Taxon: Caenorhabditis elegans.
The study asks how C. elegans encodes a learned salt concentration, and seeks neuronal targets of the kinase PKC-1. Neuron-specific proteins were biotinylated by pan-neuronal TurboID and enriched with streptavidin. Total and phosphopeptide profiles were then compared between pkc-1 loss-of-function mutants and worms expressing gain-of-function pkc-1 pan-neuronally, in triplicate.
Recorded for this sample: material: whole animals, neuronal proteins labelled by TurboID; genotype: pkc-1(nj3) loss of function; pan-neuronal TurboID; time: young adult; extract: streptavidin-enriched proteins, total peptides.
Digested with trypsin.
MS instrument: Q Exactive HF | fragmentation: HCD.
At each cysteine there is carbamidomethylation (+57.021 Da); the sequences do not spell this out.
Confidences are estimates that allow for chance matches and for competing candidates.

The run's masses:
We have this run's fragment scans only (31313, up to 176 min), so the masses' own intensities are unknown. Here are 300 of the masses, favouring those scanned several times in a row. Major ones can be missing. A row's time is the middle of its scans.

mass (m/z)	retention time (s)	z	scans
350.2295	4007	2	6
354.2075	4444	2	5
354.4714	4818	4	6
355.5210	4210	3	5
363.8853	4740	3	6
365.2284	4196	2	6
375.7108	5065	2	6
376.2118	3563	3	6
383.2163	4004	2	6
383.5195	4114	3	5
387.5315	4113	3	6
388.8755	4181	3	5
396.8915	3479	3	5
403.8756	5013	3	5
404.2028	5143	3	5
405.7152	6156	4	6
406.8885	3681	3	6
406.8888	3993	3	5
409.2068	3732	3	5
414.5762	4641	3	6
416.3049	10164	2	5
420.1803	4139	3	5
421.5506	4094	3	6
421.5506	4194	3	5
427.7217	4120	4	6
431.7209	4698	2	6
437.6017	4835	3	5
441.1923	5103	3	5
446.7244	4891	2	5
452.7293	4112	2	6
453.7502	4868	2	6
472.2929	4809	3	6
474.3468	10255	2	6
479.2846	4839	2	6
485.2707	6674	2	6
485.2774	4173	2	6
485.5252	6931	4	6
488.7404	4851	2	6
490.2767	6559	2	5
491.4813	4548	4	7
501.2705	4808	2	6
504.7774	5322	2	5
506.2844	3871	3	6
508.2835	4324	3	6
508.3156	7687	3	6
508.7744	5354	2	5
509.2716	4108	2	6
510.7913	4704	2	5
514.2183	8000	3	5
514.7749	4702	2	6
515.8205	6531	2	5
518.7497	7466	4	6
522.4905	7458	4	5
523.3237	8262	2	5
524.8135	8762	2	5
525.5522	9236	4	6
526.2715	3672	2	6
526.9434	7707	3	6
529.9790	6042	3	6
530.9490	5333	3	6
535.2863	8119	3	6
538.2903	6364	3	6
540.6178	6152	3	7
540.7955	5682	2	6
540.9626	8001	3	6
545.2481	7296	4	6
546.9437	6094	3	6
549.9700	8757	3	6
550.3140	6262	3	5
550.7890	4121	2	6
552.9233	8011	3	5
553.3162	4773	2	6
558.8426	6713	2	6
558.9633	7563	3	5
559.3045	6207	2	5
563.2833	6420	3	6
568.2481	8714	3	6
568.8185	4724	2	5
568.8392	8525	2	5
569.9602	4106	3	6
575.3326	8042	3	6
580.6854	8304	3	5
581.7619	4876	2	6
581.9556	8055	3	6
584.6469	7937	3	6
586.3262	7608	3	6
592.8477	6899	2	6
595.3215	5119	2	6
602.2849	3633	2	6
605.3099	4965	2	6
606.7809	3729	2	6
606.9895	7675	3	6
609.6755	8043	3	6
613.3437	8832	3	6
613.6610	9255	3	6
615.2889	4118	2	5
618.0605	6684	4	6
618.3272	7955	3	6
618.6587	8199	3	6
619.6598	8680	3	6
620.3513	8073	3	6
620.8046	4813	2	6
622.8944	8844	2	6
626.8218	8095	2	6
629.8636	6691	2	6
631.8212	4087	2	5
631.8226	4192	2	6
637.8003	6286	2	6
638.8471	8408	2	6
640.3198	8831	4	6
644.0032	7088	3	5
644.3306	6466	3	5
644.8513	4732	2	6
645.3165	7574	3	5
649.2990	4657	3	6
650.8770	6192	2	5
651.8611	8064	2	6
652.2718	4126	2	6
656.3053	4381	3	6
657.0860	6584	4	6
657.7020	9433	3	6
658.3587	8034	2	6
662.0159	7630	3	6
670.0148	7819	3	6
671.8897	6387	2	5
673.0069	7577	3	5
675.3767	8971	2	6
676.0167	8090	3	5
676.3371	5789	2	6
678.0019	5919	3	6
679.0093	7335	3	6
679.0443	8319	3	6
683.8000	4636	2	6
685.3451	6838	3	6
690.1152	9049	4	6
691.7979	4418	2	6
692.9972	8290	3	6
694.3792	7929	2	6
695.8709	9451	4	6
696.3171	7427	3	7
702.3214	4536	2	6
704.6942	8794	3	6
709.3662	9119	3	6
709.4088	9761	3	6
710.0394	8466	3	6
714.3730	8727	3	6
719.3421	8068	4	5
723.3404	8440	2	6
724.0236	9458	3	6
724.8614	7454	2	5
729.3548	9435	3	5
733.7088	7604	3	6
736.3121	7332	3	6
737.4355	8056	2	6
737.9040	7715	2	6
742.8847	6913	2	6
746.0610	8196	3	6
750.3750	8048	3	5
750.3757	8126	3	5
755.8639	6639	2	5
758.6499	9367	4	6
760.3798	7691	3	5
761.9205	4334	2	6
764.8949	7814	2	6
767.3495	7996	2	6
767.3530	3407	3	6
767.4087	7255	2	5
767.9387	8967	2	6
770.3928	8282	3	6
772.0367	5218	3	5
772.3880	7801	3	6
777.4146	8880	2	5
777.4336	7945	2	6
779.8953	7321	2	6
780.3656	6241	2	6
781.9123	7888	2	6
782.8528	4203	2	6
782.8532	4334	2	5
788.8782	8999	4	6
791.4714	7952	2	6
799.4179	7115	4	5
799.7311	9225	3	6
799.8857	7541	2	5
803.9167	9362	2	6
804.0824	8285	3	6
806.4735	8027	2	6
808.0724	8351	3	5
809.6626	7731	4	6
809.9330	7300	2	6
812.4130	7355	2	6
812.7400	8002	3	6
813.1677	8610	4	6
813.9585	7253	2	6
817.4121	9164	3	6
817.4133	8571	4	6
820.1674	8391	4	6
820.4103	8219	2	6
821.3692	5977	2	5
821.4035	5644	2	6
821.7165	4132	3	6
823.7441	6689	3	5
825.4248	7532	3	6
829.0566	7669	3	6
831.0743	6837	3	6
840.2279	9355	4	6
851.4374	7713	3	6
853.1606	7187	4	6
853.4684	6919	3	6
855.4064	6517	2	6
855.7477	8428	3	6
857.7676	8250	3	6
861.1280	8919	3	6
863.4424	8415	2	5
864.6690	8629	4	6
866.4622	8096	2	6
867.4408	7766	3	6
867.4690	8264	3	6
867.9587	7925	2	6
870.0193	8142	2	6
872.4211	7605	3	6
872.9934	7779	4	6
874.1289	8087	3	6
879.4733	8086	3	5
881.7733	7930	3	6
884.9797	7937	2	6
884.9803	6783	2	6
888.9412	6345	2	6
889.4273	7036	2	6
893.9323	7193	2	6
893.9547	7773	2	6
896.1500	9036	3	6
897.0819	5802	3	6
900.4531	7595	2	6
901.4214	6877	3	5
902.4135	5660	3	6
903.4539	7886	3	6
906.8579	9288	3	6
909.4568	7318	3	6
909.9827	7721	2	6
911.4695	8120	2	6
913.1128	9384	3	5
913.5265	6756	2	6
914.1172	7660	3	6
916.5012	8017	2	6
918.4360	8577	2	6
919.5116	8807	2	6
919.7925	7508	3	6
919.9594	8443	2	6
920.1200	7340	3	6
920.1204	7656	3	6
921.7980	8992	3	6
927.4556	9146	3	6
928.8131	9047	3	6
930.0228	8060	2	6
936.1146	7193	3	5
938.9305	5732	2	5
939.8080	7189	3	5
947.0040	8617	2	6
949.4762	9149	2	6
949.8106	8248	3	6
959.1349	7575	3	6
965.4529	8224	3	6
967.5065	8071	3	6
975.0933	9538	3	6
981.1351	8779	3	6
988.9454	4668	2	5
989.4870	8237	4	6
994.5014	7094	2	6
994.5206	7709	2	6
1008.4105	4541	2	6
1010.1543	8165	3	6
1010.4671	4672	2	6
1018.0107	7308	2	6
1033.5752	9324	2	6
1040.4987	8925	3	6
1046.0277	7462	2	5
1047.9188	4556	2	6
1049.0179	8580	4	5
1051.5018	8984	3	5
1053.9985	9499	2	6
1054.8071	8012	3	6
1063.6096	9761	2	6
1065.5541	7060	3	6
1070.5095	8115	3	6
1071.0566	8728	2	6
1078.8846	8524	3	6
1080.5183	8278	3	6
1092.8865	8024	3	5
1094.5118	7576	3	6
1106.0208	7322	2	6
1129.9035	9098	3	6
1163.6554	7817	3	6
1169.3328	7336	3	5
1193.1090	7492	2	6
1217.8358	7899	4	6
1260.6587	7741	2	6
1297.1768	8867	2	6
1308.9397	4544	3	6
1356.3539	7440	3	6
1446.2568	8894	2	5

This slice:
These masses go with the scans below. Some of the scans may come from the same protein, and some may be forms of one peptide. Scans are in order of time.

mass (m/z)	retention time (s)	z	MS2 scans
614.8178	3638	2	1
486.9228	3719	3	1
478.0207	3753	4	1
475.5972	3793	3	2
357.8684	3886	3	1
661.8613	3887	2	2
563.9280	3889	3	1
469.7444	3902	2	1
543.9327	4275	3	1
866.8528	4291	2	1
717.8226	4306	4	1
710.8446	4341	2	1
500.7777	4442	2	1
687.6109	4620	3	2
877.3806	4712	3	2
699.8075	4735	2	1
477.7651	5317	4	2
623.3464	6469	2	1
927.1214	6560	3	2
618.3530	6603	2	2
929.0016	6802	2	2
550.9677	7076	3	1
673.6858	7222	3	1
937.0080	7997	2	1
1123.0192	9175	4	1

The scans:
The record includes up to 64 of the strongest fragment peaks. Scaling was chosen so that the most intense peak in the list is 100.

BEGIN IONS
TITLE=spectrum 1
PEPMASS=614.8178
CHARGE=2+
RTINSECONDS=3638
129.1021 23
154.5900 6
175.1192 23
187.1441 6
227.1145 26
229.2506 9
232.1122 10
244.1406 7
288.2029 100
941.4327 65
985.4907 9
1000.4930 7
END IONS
Best candidate: SRPVQEEDLR (prob. 0.90)
From: AO13 ankyrin (unc-44, Q17343)
Explained peaks: y1 = 175.1192, y2 = 288.2029, y8 = 985.4907, b2 = 244.1406, b8 = 941.4327, b2-NH3 = 227.1145

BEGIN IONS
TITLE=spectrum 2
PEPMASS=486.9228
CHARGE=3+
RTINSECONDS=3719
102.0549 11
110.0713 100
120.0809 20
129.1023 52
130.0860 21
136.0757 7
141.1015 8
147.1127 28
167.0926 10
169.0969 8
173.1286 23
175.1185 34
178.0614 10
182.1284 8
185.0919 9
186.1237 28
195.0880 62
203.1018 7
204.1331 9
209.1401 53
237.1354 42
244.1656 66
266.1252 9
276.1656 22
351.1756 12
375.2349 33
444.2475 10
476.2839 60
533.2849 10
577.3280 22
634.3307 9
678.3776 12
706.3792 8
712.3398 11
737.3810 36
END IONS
Best candidate: NVHTVTETTTVTR (prob. 0.99)
From: AO13 ankyrin (unc-44, Q17343)
Explained peaks: y1 = 175.1185, y2 = 276.1656, y3 = 375.2349, y4 = 476.2839, y5 = 577.3280, y6 = 678.3776, b3 = 351.1756, b5-H2O = 533.2849, b6-H2O = 634.3307, a2 = 186.1237, Imm-E = 102.0549, Imm-H = 110.0713

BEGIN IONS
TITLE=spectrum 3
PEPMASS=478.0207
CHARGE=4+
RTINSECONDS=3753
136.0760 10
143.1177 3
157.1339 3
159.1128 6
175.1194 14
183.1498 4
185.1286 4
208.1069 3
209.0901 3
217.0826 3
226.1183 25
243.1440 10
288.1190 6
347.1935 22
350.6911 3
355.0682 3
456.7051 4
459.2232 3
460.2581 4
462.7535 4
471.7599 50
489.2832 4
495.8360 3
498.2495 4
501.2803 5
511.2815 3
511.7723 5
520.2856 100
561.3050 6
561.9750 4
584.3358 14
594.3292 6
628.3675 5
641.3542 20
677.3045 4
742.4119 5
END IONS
Best candidate: KVTDALNKPPTSRPAASR (prob. 0.99)
From: Proteasomal ubiquitin receptor ADRM1 homolog (rpn-13, Q09289)
Explained peaks: y1 = 175.1194, y5 = 501.2803, y9(2+) = 471.7599, y10(2+) = 520.2856, y10(3+) = 347.1935, y11(2+) = 584.3358, y12(2+) = 641.3542, y14(3+) = 489.2832, y16(3+) = 561.3050, y17(3+) = 594.3292, b6 = 628.3675, b7 = 742.4119, y9-H2O(2+) = 462.7535, y10-H2O(2+) = 511.2815, y10-NH3(2+) = 511.7723, AL-CO internal = 157.1339, AL internal = 185.1286, TD internal = 217.0826, NK internal = 243.1440, TDA internal = 288.1190

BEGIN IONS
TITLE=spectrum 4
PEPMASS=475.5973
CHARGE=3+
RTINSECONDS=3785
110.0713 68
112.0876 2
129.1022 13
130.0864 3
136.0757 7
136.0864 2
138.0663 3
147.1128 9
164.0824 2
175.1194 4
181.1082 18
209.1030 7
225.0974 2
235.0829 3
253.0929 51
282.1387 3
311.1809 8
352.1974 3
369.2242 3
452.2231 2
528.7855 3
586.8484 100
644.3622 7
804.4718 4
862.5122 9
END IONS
Best candidate: HDPGRPISPVPPR (prob. 0.90)
From: AO13 ankyrin (unc-44, Q17343)
Explained peaks: y1 = 175.1194, y3 = 369.2242, y8 = 862.5122, y11(2+) = 586.8484, y12(2+) = 644.3622, b2 = 253.0929, b5(2+) = 282.1387, b10(2+) = 528.7855, y3-NH3 = 352.1974, b2-H2O = 235.0829, a2 = 225.0974, PGR internal = 311.1809, Imm-H = 110.0713, Imm-R-NH3 = 112.0876

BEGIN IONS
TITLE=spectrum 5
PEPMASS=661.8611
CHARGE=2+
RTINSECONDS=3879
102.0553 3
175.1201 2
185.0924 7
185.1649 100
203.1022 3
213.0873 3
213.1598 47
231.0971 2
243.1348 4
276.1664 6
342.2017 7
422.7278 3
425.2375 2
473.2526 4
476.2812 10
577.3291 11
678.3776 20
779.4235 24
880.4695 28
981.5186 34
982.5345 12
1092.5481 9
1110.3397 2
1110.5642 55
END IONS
Best candidate: VIETTTTTTVTR (prob. 0.99)
From: AO13 ankyrin (unc-44, Q17343)
Explained peaks: y1 = 175.1201, y2 = 276.1664, y4 = 476.2812, y5 = 577.3291, y6 = 678.3776, y7 = 779.4235, y8 = 880.4695, y9 = 981.5186, y10 = 1110.5642, b2 = 213.1598, b3 = 342.2017, y10-H2O = 1092.5481, b4-H2O = 425.2375, a2 = 185.1649, TT-H2O internal = 185.0924, TT internal = 203.1022, ET-H2O internal = 213.0873, ET internal = 231.0971, IE internal = 243.1348, Imm-E = 102.0553

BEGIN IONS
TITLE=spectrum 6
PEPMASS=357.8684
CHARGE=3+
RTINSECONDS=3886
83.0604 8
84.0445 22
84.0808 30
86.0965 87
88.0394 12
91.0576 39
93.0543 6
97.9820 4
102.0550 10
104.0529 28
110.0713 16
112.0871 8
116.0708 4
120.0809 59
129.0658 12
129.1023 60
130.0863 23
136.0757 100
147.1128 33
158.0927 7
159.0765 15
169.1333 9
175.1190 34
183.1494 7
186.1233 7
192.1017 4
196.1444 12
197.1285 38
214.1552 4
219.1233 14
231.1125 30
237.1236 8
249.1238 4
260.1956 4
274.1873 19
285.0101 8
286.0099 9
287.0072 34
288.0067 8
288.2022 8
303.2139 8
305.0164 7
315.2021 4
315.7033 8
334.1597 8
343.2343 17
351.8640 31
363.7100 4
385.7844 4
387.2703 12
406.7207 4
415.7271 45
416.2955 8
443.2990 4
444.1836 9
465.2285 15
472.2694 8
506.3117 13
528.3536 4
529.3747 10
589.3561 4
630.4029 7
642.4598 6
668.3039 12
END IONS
Best candidate: QIGRDDIVR (prob. 0.85)
From: AO13 ankyrin (unc-44, Q17343)
Explained peaks: y1 = 175.1190, y2 = 274.1873, y3 = 387.2703, y7(2+) = 415.7271, y8(2+) = 472.2694, y1-NH3 = 158.0927, y7-H2O(2+) = 406.7207, b6-NH3 = 668.3039, b6-H2O(2+) = 334.1597, a2 = 214.1552, prec-H2O(3+) = 351.8640, GRDD internal = 444.1836, Imm-Q-NH3 = 84.0445, Imm-L/I = 86.0965, Imm-D = 88.0394, Imm-R-NH3 = 112.0871

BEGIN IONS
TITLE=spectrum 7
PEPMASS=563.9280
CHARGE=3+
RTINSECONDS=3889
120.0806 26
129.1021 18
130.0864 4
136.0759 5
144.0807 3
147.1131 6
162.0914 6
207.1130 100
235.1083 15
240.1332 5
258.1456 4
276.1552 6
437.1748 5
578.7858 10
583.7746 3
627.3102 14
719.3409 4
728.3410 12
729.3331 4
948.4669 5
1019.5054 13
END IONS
Best candidate: SFDSPHASEQSQIEK (prob. 0.99)
From: AO13 ankyrin (unc-44, Q17343)
Explained peaks: y1 = 147.1131, y2 = 276.1552, y8 = 948.4669, y9 = 1019.5054, y10(2+) = 578.7858, y11(2+) = 627.3102, y13(2+) = 728.3410, b2 = 235.1083, y1-H2O = 129.1021, y1-NH3 = 130.0864, y2-H2O = 258.1456, y13-H2O(2+) = 719.3409, a2 = 207.1130, Imm-F = 120.0806

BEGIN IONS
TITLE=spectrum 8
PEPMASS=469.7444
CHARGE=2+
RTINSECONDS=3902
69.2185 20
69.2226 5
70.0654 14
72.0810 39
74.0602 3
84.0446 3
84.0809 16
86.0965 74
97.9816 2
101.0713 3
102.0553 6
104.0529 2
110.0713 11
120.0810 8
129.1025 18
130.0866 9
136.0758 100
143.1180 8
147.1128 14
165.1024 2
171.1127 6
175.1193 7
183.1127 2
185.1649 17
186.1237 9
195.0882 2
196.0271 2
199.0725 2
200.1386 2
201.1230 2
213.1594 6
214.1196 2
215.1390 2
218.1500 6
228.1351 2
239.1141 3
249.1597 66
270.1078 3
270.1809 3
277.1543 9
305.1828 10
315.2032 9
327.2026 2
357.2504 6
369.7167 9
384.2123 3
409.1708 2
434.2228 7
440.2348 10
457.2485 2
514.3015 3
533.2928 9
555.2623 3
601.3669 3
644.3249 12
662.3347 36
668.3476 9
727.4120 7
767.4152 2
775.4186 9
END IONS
Best candidate: YIEVESAK (prob. 0.99)
From: Cytochrome c 2.1 (cyc-2.1, P19974)
Explained peaks: y1 = 147.1128, y2 = 218.1500, y3 = 305.1828, y4 = 434.2228, y5 = 533.2928, y6 = 662.3347, y7 = 775.4186, b2 = 277.1543, y1-H2O = 129.1025, y1-NH3 = 130.0866, y2-H2O = 200.1386, y2-NH3 = 201.1230, y6-H2O = 644.3249, a2 = 249.1597, Imm-V = 72.0810, Imm-E-H2O = 84.0446, Imm-K-NH3 = 84.0809, Imm-L/I = 86.0965, Imm-E = 102.0553, Imm-Y = 136.0758
Probably mixed in: GLVLDHGAR (2+, m/z 469.26): b2 = 171.1127, y1 = 175.1193, b3 = 270.1809, y4 = 440.2348, y5 = 555.2623, y6 = 668.3476, y7 = 767.4152

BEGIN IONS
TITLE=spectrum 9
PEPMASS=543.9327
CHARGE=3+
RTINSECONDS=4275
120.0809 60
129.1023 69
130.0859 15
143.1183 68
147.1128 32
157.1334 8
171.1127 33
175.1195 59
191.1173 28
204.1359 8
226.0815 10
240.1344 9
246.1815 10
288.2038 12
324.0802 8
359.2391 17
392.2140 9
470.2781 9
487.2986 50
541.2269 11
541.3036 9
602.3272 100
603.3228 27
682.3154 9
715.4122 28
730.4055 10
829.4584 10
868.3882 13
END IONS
Best candidate: KEDANQDNLDQALR (prob. 0.99)
From: AO13 ankyrin (unc-44, Q17343)
Explained peaks: y1 = 175.1195, y2 = 288.2038, y3 = 359.2391, y4 = 487.2986, y5 = 602.3272, y6 = 715.4122, y7 = 829.4584, y4-NH3 = 470.2781, b2-H2O = 240.1344, b5-NH3 = 541.2269

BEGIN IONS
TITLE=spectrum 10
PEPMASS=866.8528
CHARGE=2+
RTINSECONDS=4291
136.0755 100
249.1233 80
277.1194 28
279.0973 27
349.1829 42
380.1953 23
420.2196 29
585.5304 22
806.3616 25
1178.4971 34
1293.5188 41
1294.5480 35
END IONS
Best candidate: EFYDEDQEEQASSR (prob. 0.90)
From: AO13 ankyrin (unc-44, Q17343)
Explained peaks: y3 = 349.1829, y4 = 420.2196, y7 = 806.3616, y10 = 1178.4971, y11 = 1293.5188, b2 = 277.1194, a2 = 249.1233, YD internal = 279.0973, Imm-Y = 136.0755

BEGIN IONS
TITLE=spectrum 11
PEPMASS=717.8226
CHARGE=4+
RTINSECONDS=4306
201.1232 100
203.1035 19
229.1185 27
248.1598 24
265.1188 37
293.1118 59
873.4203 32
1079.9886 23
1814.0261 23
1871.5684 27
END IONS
Best candidate: EVYETAEGDEPEHHYTETTTTTVTK (prob. 0.60)
From: AO13 ankyrin (unc-44, Q17343), if the peptide is right
Explained peaks: y2 = 248.1598, y15(2+) = 873.4203, b2 = 229.1185, y19-NH3(2+) = 1079.9886, a2 = 201.1232, TT internal = 203.1035, YT internal = 265.1188, YE internal = 293.1118

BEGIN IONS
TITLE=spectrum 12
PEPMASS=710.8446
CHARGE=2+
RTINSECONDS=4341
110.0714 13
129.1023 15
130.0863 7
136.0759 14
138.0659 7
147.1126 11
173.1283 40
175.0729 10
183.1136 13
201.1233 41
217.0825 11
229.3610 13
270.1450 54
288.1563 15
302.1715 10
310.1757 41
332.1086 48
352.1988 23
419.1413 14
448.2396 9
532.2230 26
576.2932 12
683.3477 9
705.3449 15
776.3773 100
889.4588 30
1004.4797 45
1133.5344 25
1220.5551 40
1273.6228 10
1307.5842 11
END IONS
Best candidate: LSSEDIAEQTAEK (prob. 0.99)
From: AO13 ankyrin (unc-44, Q17343)
Explained peaks: y1 = 147.1126, y4 = 448.2396, y5 = 576.2932, y6 = 705.3449, y7 = 776.3773, y8 = 889.4588, y9 = 1004.4797, y10 = 1133.5344, y11 = 1220.5551, y12 = 1307.5842, b2 = 201.1233, b3 = 288.1563, b5 = 532.2230, y1-H2O = 129.1023, y1-NH3 = 130.0863, b2-H2O = 183.1136, b3-H2O = 270.1450, a2 = 173.1283, SS internal = 175.0729, SE internal = 217.0825, SED internal = 332.1086, SSED internal = 419.1413

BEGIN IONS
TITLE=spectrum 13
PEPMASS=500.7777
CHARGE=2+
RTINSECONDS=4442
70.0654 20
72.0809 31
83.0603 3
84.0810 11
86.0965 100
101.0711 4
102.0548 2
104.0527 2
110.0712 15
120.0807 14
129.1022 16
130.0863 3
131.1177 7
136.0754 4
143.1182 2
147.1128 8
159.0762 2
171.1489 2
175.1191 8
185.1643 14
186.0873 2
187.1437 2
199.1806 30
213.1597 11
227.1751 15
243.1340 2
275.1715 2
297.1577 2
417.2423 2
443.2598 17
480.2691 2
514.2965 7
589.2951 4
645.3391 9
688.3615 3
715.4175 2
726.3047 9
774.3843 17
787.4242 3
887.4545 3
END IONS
Best candidate: ILEMAPAGAK (prob. 0.99)
From: AO13 ankyrin (unc-44, Q17343)
Explained peaks: y1 = 147.1128, y3 = 275.1715, y5 = 443.2598, y6 = 514.2965, y7 = 645.3391, y8 = 774.3843, y9 = 887.4545, b2 = 227.1751, y1-H2O = 129.1022, y1-NH3 = 130.0863, a2 = 199.1806, LE internal = 243.1340, APAG internal = 297.1577, Imm-P = 70.0654, Imm-K-NH3 = 84.0810, Imm-L/I = 86.0965, Imm-E = 102.0548, Imm-M = 104.0527

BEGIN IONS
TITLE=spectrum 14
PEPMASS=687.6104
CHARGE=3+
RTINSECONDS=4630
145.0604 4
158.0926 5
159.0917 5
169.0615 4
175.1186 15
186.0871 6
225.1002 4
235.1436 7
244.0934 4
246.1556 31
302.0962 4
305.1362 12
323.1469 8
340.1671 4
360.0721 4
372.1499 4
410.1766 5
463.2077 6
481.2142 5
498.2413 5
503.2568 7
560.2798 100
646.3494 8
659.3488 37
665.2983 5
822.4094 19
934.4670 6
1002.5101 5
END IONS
Best candidate: unknown

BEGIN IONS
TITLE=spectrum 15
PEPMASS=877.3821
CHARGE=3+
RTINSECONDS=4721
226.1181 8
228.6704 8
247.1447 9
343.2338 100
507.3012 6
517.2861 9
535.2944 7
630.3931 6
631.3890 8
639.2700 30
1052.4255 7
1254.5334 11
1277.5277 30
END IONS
Best candidate: ESEHQQITEGDVPQEEEETEMR (prob. 0.60)
From: AO13 ankyrin (unc-44, Q17343), if the peptide is right
Explained peaks: y8 = 1052.4255, y10 = 1277.5277, y10(2+) = 639.2700, b11 = 1254.5334

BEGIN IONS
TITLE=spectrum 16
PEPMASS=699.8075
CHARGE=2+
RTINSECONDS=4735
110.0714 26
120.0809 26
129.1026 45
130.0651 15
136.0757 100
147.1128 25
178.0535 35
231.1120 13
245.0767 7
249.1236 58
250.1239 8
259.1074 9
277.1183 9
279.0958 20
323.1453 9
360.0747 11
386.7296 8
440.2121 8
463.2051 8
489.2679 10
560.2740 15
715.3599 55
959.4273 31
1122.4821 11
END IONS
Best candidate: EFYDEPENVEK (prob. 0.99)
From: AO13 ankyrin (unc-44, Q17343)
Explained peaks: y1 = 147.1128, y4 = 489.2679, y6 = 715.3599, y8 = 959.4273, y9 = 1122.4821, b2 = 277.1183, y1-H2O = 129.1026, b2-H2O = 259.1074, a2 = 249.1236, DE internal = 245.0767, YD internal = 279.0958, PENV internal = 440.2121, Imm-F = 120.0809, Imm-Y = 136.0757

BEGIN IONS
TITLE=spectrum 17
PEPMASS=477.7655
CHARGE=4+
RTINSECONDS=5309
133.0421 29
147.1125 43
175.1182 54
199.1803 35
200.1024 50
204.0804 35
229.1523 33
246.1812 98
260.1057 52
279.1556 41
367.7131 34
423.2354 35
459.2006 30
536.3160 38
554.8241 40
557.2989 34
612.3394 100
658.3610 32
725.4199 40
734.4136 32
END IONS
Best candidate: VCAQLIDGAKNEHLIVK (prob. 0.90)
From: Small ribosomal subunit protein uS10 (rps-20, Q8WQA8)
Explained peaks: y1 = 147.1125, y2 = 246.1812, y10(2+) = 554.8241, y11(2+) = 612.3394, y13(2+) = 725.4199, b2 = 260.1057, b4 = 459.2006, y2-NH3 = 229.1523, AQ internal = 200.1024, Imm-C(cam) = 133.0421

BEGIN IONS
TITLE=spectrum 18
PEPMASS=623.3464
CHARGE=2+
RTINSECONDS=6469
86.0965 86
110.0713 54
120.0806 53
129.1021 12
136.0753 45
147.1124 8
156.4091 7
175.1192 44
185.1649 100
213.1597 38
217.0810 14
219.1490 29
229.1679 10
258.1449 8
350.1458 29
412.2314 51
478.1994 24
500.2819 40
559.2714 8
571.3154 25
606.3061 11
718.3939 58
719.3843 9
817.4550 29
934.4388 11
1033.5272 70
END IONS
Best candidate: LVSEVFAPLDR (prob. 0.99)
From: AO13 ankyrin (unc-44, Q17343)
Explained peaks: y1 = 175.1192, y4 = 500.2819, y5 = 571.3154, y6 = 718.3939, y7 = 817.4550, y9 = 1033.5272, b2 = 213.1597, a2 = 185.1649, SE internal = 217.0810, Imm-L/I = 86.0965, Imm-F = 120.0806

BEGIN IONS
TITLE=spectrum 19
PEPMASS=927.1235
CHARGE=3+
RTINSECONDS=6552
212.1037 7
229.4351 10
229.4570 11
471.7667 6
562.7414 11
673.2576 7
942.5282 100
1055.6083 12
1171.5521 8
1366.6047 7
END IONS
Best candidate: QYHDEPPQEIEEQTIPEEVTVLR (prob. 0.60)
From: AO13 ankyrin (unc-44, Q17343), if the peptide is right
Explained peaks: y8 = 942.5282, y8(2+) = 471.7667, y9 = 1055.6083, b5 = 673.2576, b9(2+) = 562.7414, b11 = 1366.6047

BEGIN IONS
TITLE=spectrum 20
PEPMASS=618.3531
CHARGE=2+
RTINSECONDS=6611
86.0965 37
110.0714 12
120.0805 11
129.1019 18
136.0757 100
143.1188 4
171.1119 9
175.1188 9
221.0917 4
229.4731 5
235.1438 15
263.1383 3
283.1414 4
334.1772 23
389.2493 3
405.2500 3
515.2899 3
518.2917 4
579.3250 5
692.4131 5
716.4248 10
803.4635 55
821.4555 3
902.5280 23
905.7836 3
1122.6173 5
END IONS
Best candidate: LGYVSVVETLR (prob. 0.99)
From: AO13 ankyrin (unc-44, Q17343)
Explained peaks: y1 = 175.1188, y3 = 389.2493, y4 = 518.2917, y6 = 716.4248, y7 = 803.4635, y8 = 902.5280, y10 = 1122.6173, b2 = 171.1119, b3 = 334.1772, a2 = 143.1188, GY internal = 221.0917, YV-CO internal = 235.1438, YV internal = 263.1383, Imm-L/I = 86.0965, Imm-Y = 136.0757

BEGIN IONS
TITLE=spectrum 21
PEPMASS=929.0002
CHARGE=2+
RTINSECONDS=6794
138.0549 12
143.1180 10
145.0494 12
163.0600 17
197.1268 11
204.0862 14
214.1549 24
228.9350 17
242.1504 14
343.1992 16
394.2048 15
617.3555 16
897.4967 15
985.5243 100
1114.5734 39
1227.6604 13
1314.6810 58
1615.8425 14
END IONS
Best candidate: QITSISIEPGVDIEVTR (prob. 0.90)
From: Small ribosomal subunit protein uS10 (rps-20, Q8WQA8)
Explained peaks: y5 = 617.3555, y9 = 985.5243, y10 = 1114.5734, y11 = 1227.6604, y12 = 1314.6810, y15 = 1615.8425, b2 = 242.1504, b3 = 343.1992, a2 = 214.1549

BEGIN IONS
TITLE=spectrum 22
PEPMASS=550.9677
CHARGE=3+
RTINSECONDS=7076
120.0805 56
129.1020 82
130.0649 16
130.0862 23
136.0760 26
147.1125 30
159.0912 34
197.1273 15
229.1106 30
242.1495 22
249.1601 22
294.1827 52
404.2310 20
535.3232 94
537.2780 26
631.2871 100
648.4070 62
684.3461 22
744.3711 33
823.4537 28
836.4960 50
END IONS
Best candidate: KNQMEIASTLLQFK (prob. 0.99)
From: AO13 ankyrin (unc-44, Q17343)
Explained peaks: y1 = 147.1125, y2 = 294.1827, y4 = 535.3232, y5 = 648.4070, y7 = 836.4960, b5 = 631.2871, b6 = 744.3711, y1-H2O = 129.1020, y1-NH3 = 130.0862, y3-H2O = 404.2310, LQ internal = 242.1495, Imm-F = 120.0805

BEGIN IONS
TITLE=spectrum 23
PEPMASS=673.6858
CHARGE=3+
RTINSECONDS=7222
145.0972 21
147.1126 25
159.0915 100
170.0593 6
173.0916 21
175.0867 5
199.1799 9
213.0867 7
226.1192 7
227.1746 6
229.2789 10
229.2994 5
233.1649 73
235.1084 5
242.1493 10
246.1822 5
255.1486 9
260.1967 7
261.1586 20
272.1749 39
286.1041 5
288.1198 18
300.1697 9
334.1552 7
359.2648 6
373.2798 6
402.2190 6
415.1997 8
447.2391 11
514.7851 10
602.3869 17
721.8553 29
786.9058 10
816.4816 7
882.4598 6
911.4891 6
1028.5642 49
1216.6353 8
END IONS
Best candidate: LFWIQDSTPDVDKDLVK (prob. 0.99)
From: Proteasomal ubiquitin receptor ADRM1 homolog (rpn-13, Q09289)
Explained peaks: y1 = 147.1126, y2 = 246.1822, y3 = 359.2648, y5 = 602.3869, y7 = 816.4816, y9 = 1028.5642, y9(2+) = 514.7851, y11 = 1216.6353, y14(2+) = 786.9058, b2 = 261.1586, b3 = 447.2391, y13-NH3(2+) = 721.8553, a2 = 233.1649, PD internal = 213.0867, IQ internal = 242.1493, WI-CO internal = 272.1749, WI internal = 300.1697, FW internal = 334.1552, Imm-W = 159.0915

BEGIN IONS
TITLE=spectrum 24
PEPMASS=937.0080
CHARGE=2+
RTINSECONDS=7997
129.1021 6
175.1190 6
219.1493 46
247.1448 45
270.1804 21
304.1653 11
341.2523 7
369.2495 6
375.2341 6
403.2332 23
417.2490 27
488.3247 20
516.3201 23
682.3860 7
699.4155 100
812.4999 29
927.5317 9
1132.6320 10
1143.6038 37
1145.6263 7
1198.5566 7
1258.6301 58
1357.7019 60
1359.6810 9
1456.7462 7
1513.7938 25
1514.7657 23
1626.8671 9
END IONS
Best candidate: FVIGVVDSEDIPLNLSR (prob. 0.99)
From: Histidine kinase/HSP90-like ATPase domain-containing protein (hsp-75, Q2L6Y6)
Explained peaks: y1 = 175.1190, y3 = 375.2341, y6 = 699.4155, y7 = 812.4999, y8 = 927.5317, y10 = 1143.6038, y11 = 1258.6301, y12 = 1357.7019, y13 = 1456.7462, y14 = 1513.7938, y15 = 1626.8671, b2 = 247.1448, b4 = 417.2490, b5 = 516.3201, y6-NH3 = 682.3860, a2 = 219.1493, a5 = 488.3247, VIG internal = 270.1804, VIGV internal = 369.2495

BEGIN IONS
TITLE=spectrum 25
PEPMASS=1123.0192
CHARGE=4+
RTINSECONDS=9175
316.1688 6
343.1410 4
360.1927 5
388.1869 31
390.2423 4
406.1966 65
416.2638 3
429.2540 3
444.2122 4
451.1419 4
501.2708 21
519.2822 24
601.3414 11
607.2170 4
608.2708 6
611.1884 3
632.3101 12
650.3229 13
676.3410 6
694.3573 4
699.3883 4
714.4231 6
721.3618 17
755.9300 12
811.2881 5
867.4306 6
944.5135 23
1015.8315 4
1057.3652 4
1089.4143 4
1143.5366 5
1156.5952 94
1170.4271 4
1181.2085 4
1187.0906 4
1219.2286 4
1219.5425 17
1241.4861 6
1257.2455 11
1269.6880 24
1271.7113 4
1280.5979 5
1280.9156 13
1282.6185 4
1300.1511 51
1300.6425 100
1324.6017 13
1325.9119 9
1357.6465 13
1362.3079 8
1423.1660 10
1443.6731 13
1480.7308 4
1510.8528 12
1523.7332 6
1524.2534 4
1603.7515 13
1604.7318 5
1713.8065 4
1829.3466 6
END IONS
Best candidate: EYLLMAIDDGYCSLMDPESCEQKDDLKLPDTELGQQIR (prob. 0.90)
From: Eukaryotic translation initiation factor 5A-2 (iff-2, Q20751)
Explained peaks: y3 = 416.2638, y5 = 601.3414, y6 = 714.4231, y8 = 944.5135, y10 = 1156.5952, y11 = 1269.6880, y12(2+) = 699.3883, y13 = 1510.8528, y13(2+) = 755.9300, y20(2+) = 1187.0906, y22(2+) = 1300.1511, y23(2+) = 1357.6465, y24(2+) = 1423.1660, y26(3+) = 1015.8315, y31(3+) = 1219.2286, y33(3+) = 1280.5979, b3 = 406.1966, b4 = 519.2822, b5 = 650.3229, b6 = 721.3618, b3-H2O = 388.1869, b4-H2O = 501.2708, b5-H2O = 632.3101, LMA internal = 316.1688, LLMA internal = 429.2540, y22(2+) iso1 = 1300.6425

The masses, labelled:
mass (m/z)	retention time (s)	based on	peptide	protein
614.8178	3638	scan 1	SRPVQEEDLR	unc-44
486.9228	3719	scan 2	NVHTVTETTTVTR	unc-44
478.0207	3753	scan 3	KVTDALNKPPTSRPAASR	rpn-13
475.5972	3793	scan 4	HDPGRPISPVPPR	unc-44
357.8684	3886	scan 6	QIGRDDIVR	unc-44
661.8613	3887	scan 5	VIETTTTTTVTR	unc-44
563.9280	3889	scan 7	SFDSPHASEQSQIEK	unc-44
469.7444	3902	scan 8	YIEVESAK	cyc-2.1
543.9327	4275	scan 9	KEDANQDNLDQALR	unc-44
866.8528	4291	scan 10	EFYDEDQEEQASSR	unc-44
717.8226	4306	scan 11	EVYETAEGDEPEHHYTETTTTTVTK (uncertain)	unc-44, if the peptide is right
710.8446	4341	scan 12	LSSEDIAEQTAEK	unc-44
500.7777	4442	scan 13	ILEMAPAGAK	unc-44
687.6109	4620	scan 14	not assigned	-
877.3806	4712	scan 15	ESEHQQITEGDVPQEEEETEMR (uncertain)	unc-44, if the peptide is right
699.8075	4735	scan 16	EFYDEPENVEK	unc-44
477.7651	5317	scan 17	VCAQLIDGAKNEHLIVK	rps-20
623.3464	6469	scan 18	LVSEVFAPLDR	unc-44
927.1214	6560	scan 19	QYHDEPPQEIEEQTIPEEVTVLR (uncertain)	unc-44, if the peptide is right
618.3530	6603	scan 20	LGYVSVVETLR	unc-44
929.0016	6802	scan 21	QITSISIEPGVDIEVTR	rps-20
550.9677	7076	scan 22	KNQMEIASTLLQFK	unc-44
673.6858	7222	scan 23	LFWIQDSTPDVDKDLVK	rpn-13
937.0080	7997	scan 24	FVIGVVDSEDIPLNLSR	hsp-75
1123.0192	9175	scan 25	EYLLMAIDDGYCSLMDPESCEQKDDLKLPDTELGQQIR	iff-2

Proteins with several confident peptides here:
- Scans 1, 2, 4, 5, 6, 7, 9, 10, 12, 13, 16, 18, 20 and 22: 14 peptides of AO13 ankyrin (unc-44, Q17343). These scans cover residues 633-646, 798-808, 1070-1079, 1556-1578, 2438-2451, 2492-2504, 3665-3676, 3725-3735, 3875-3889, 6030-6053, 6419-6431 and 6775-6784 of its 6994 residues. Scans 11, 15 and 19 may belong here too.
- Scans 3 and 23: 2 peptides of Proteasomal ubiquitin receptor ADRM1 homolog (rpn-13, Q09289). These scans cover residues 106-140 of its 374 residues.
- Scans 17 and 21: 2 peptides of Small ribosomal subunit protein uS10 (rps-20, Q8WQA8). These scans cover residues 34-50 and 99-115 of its 117 residues.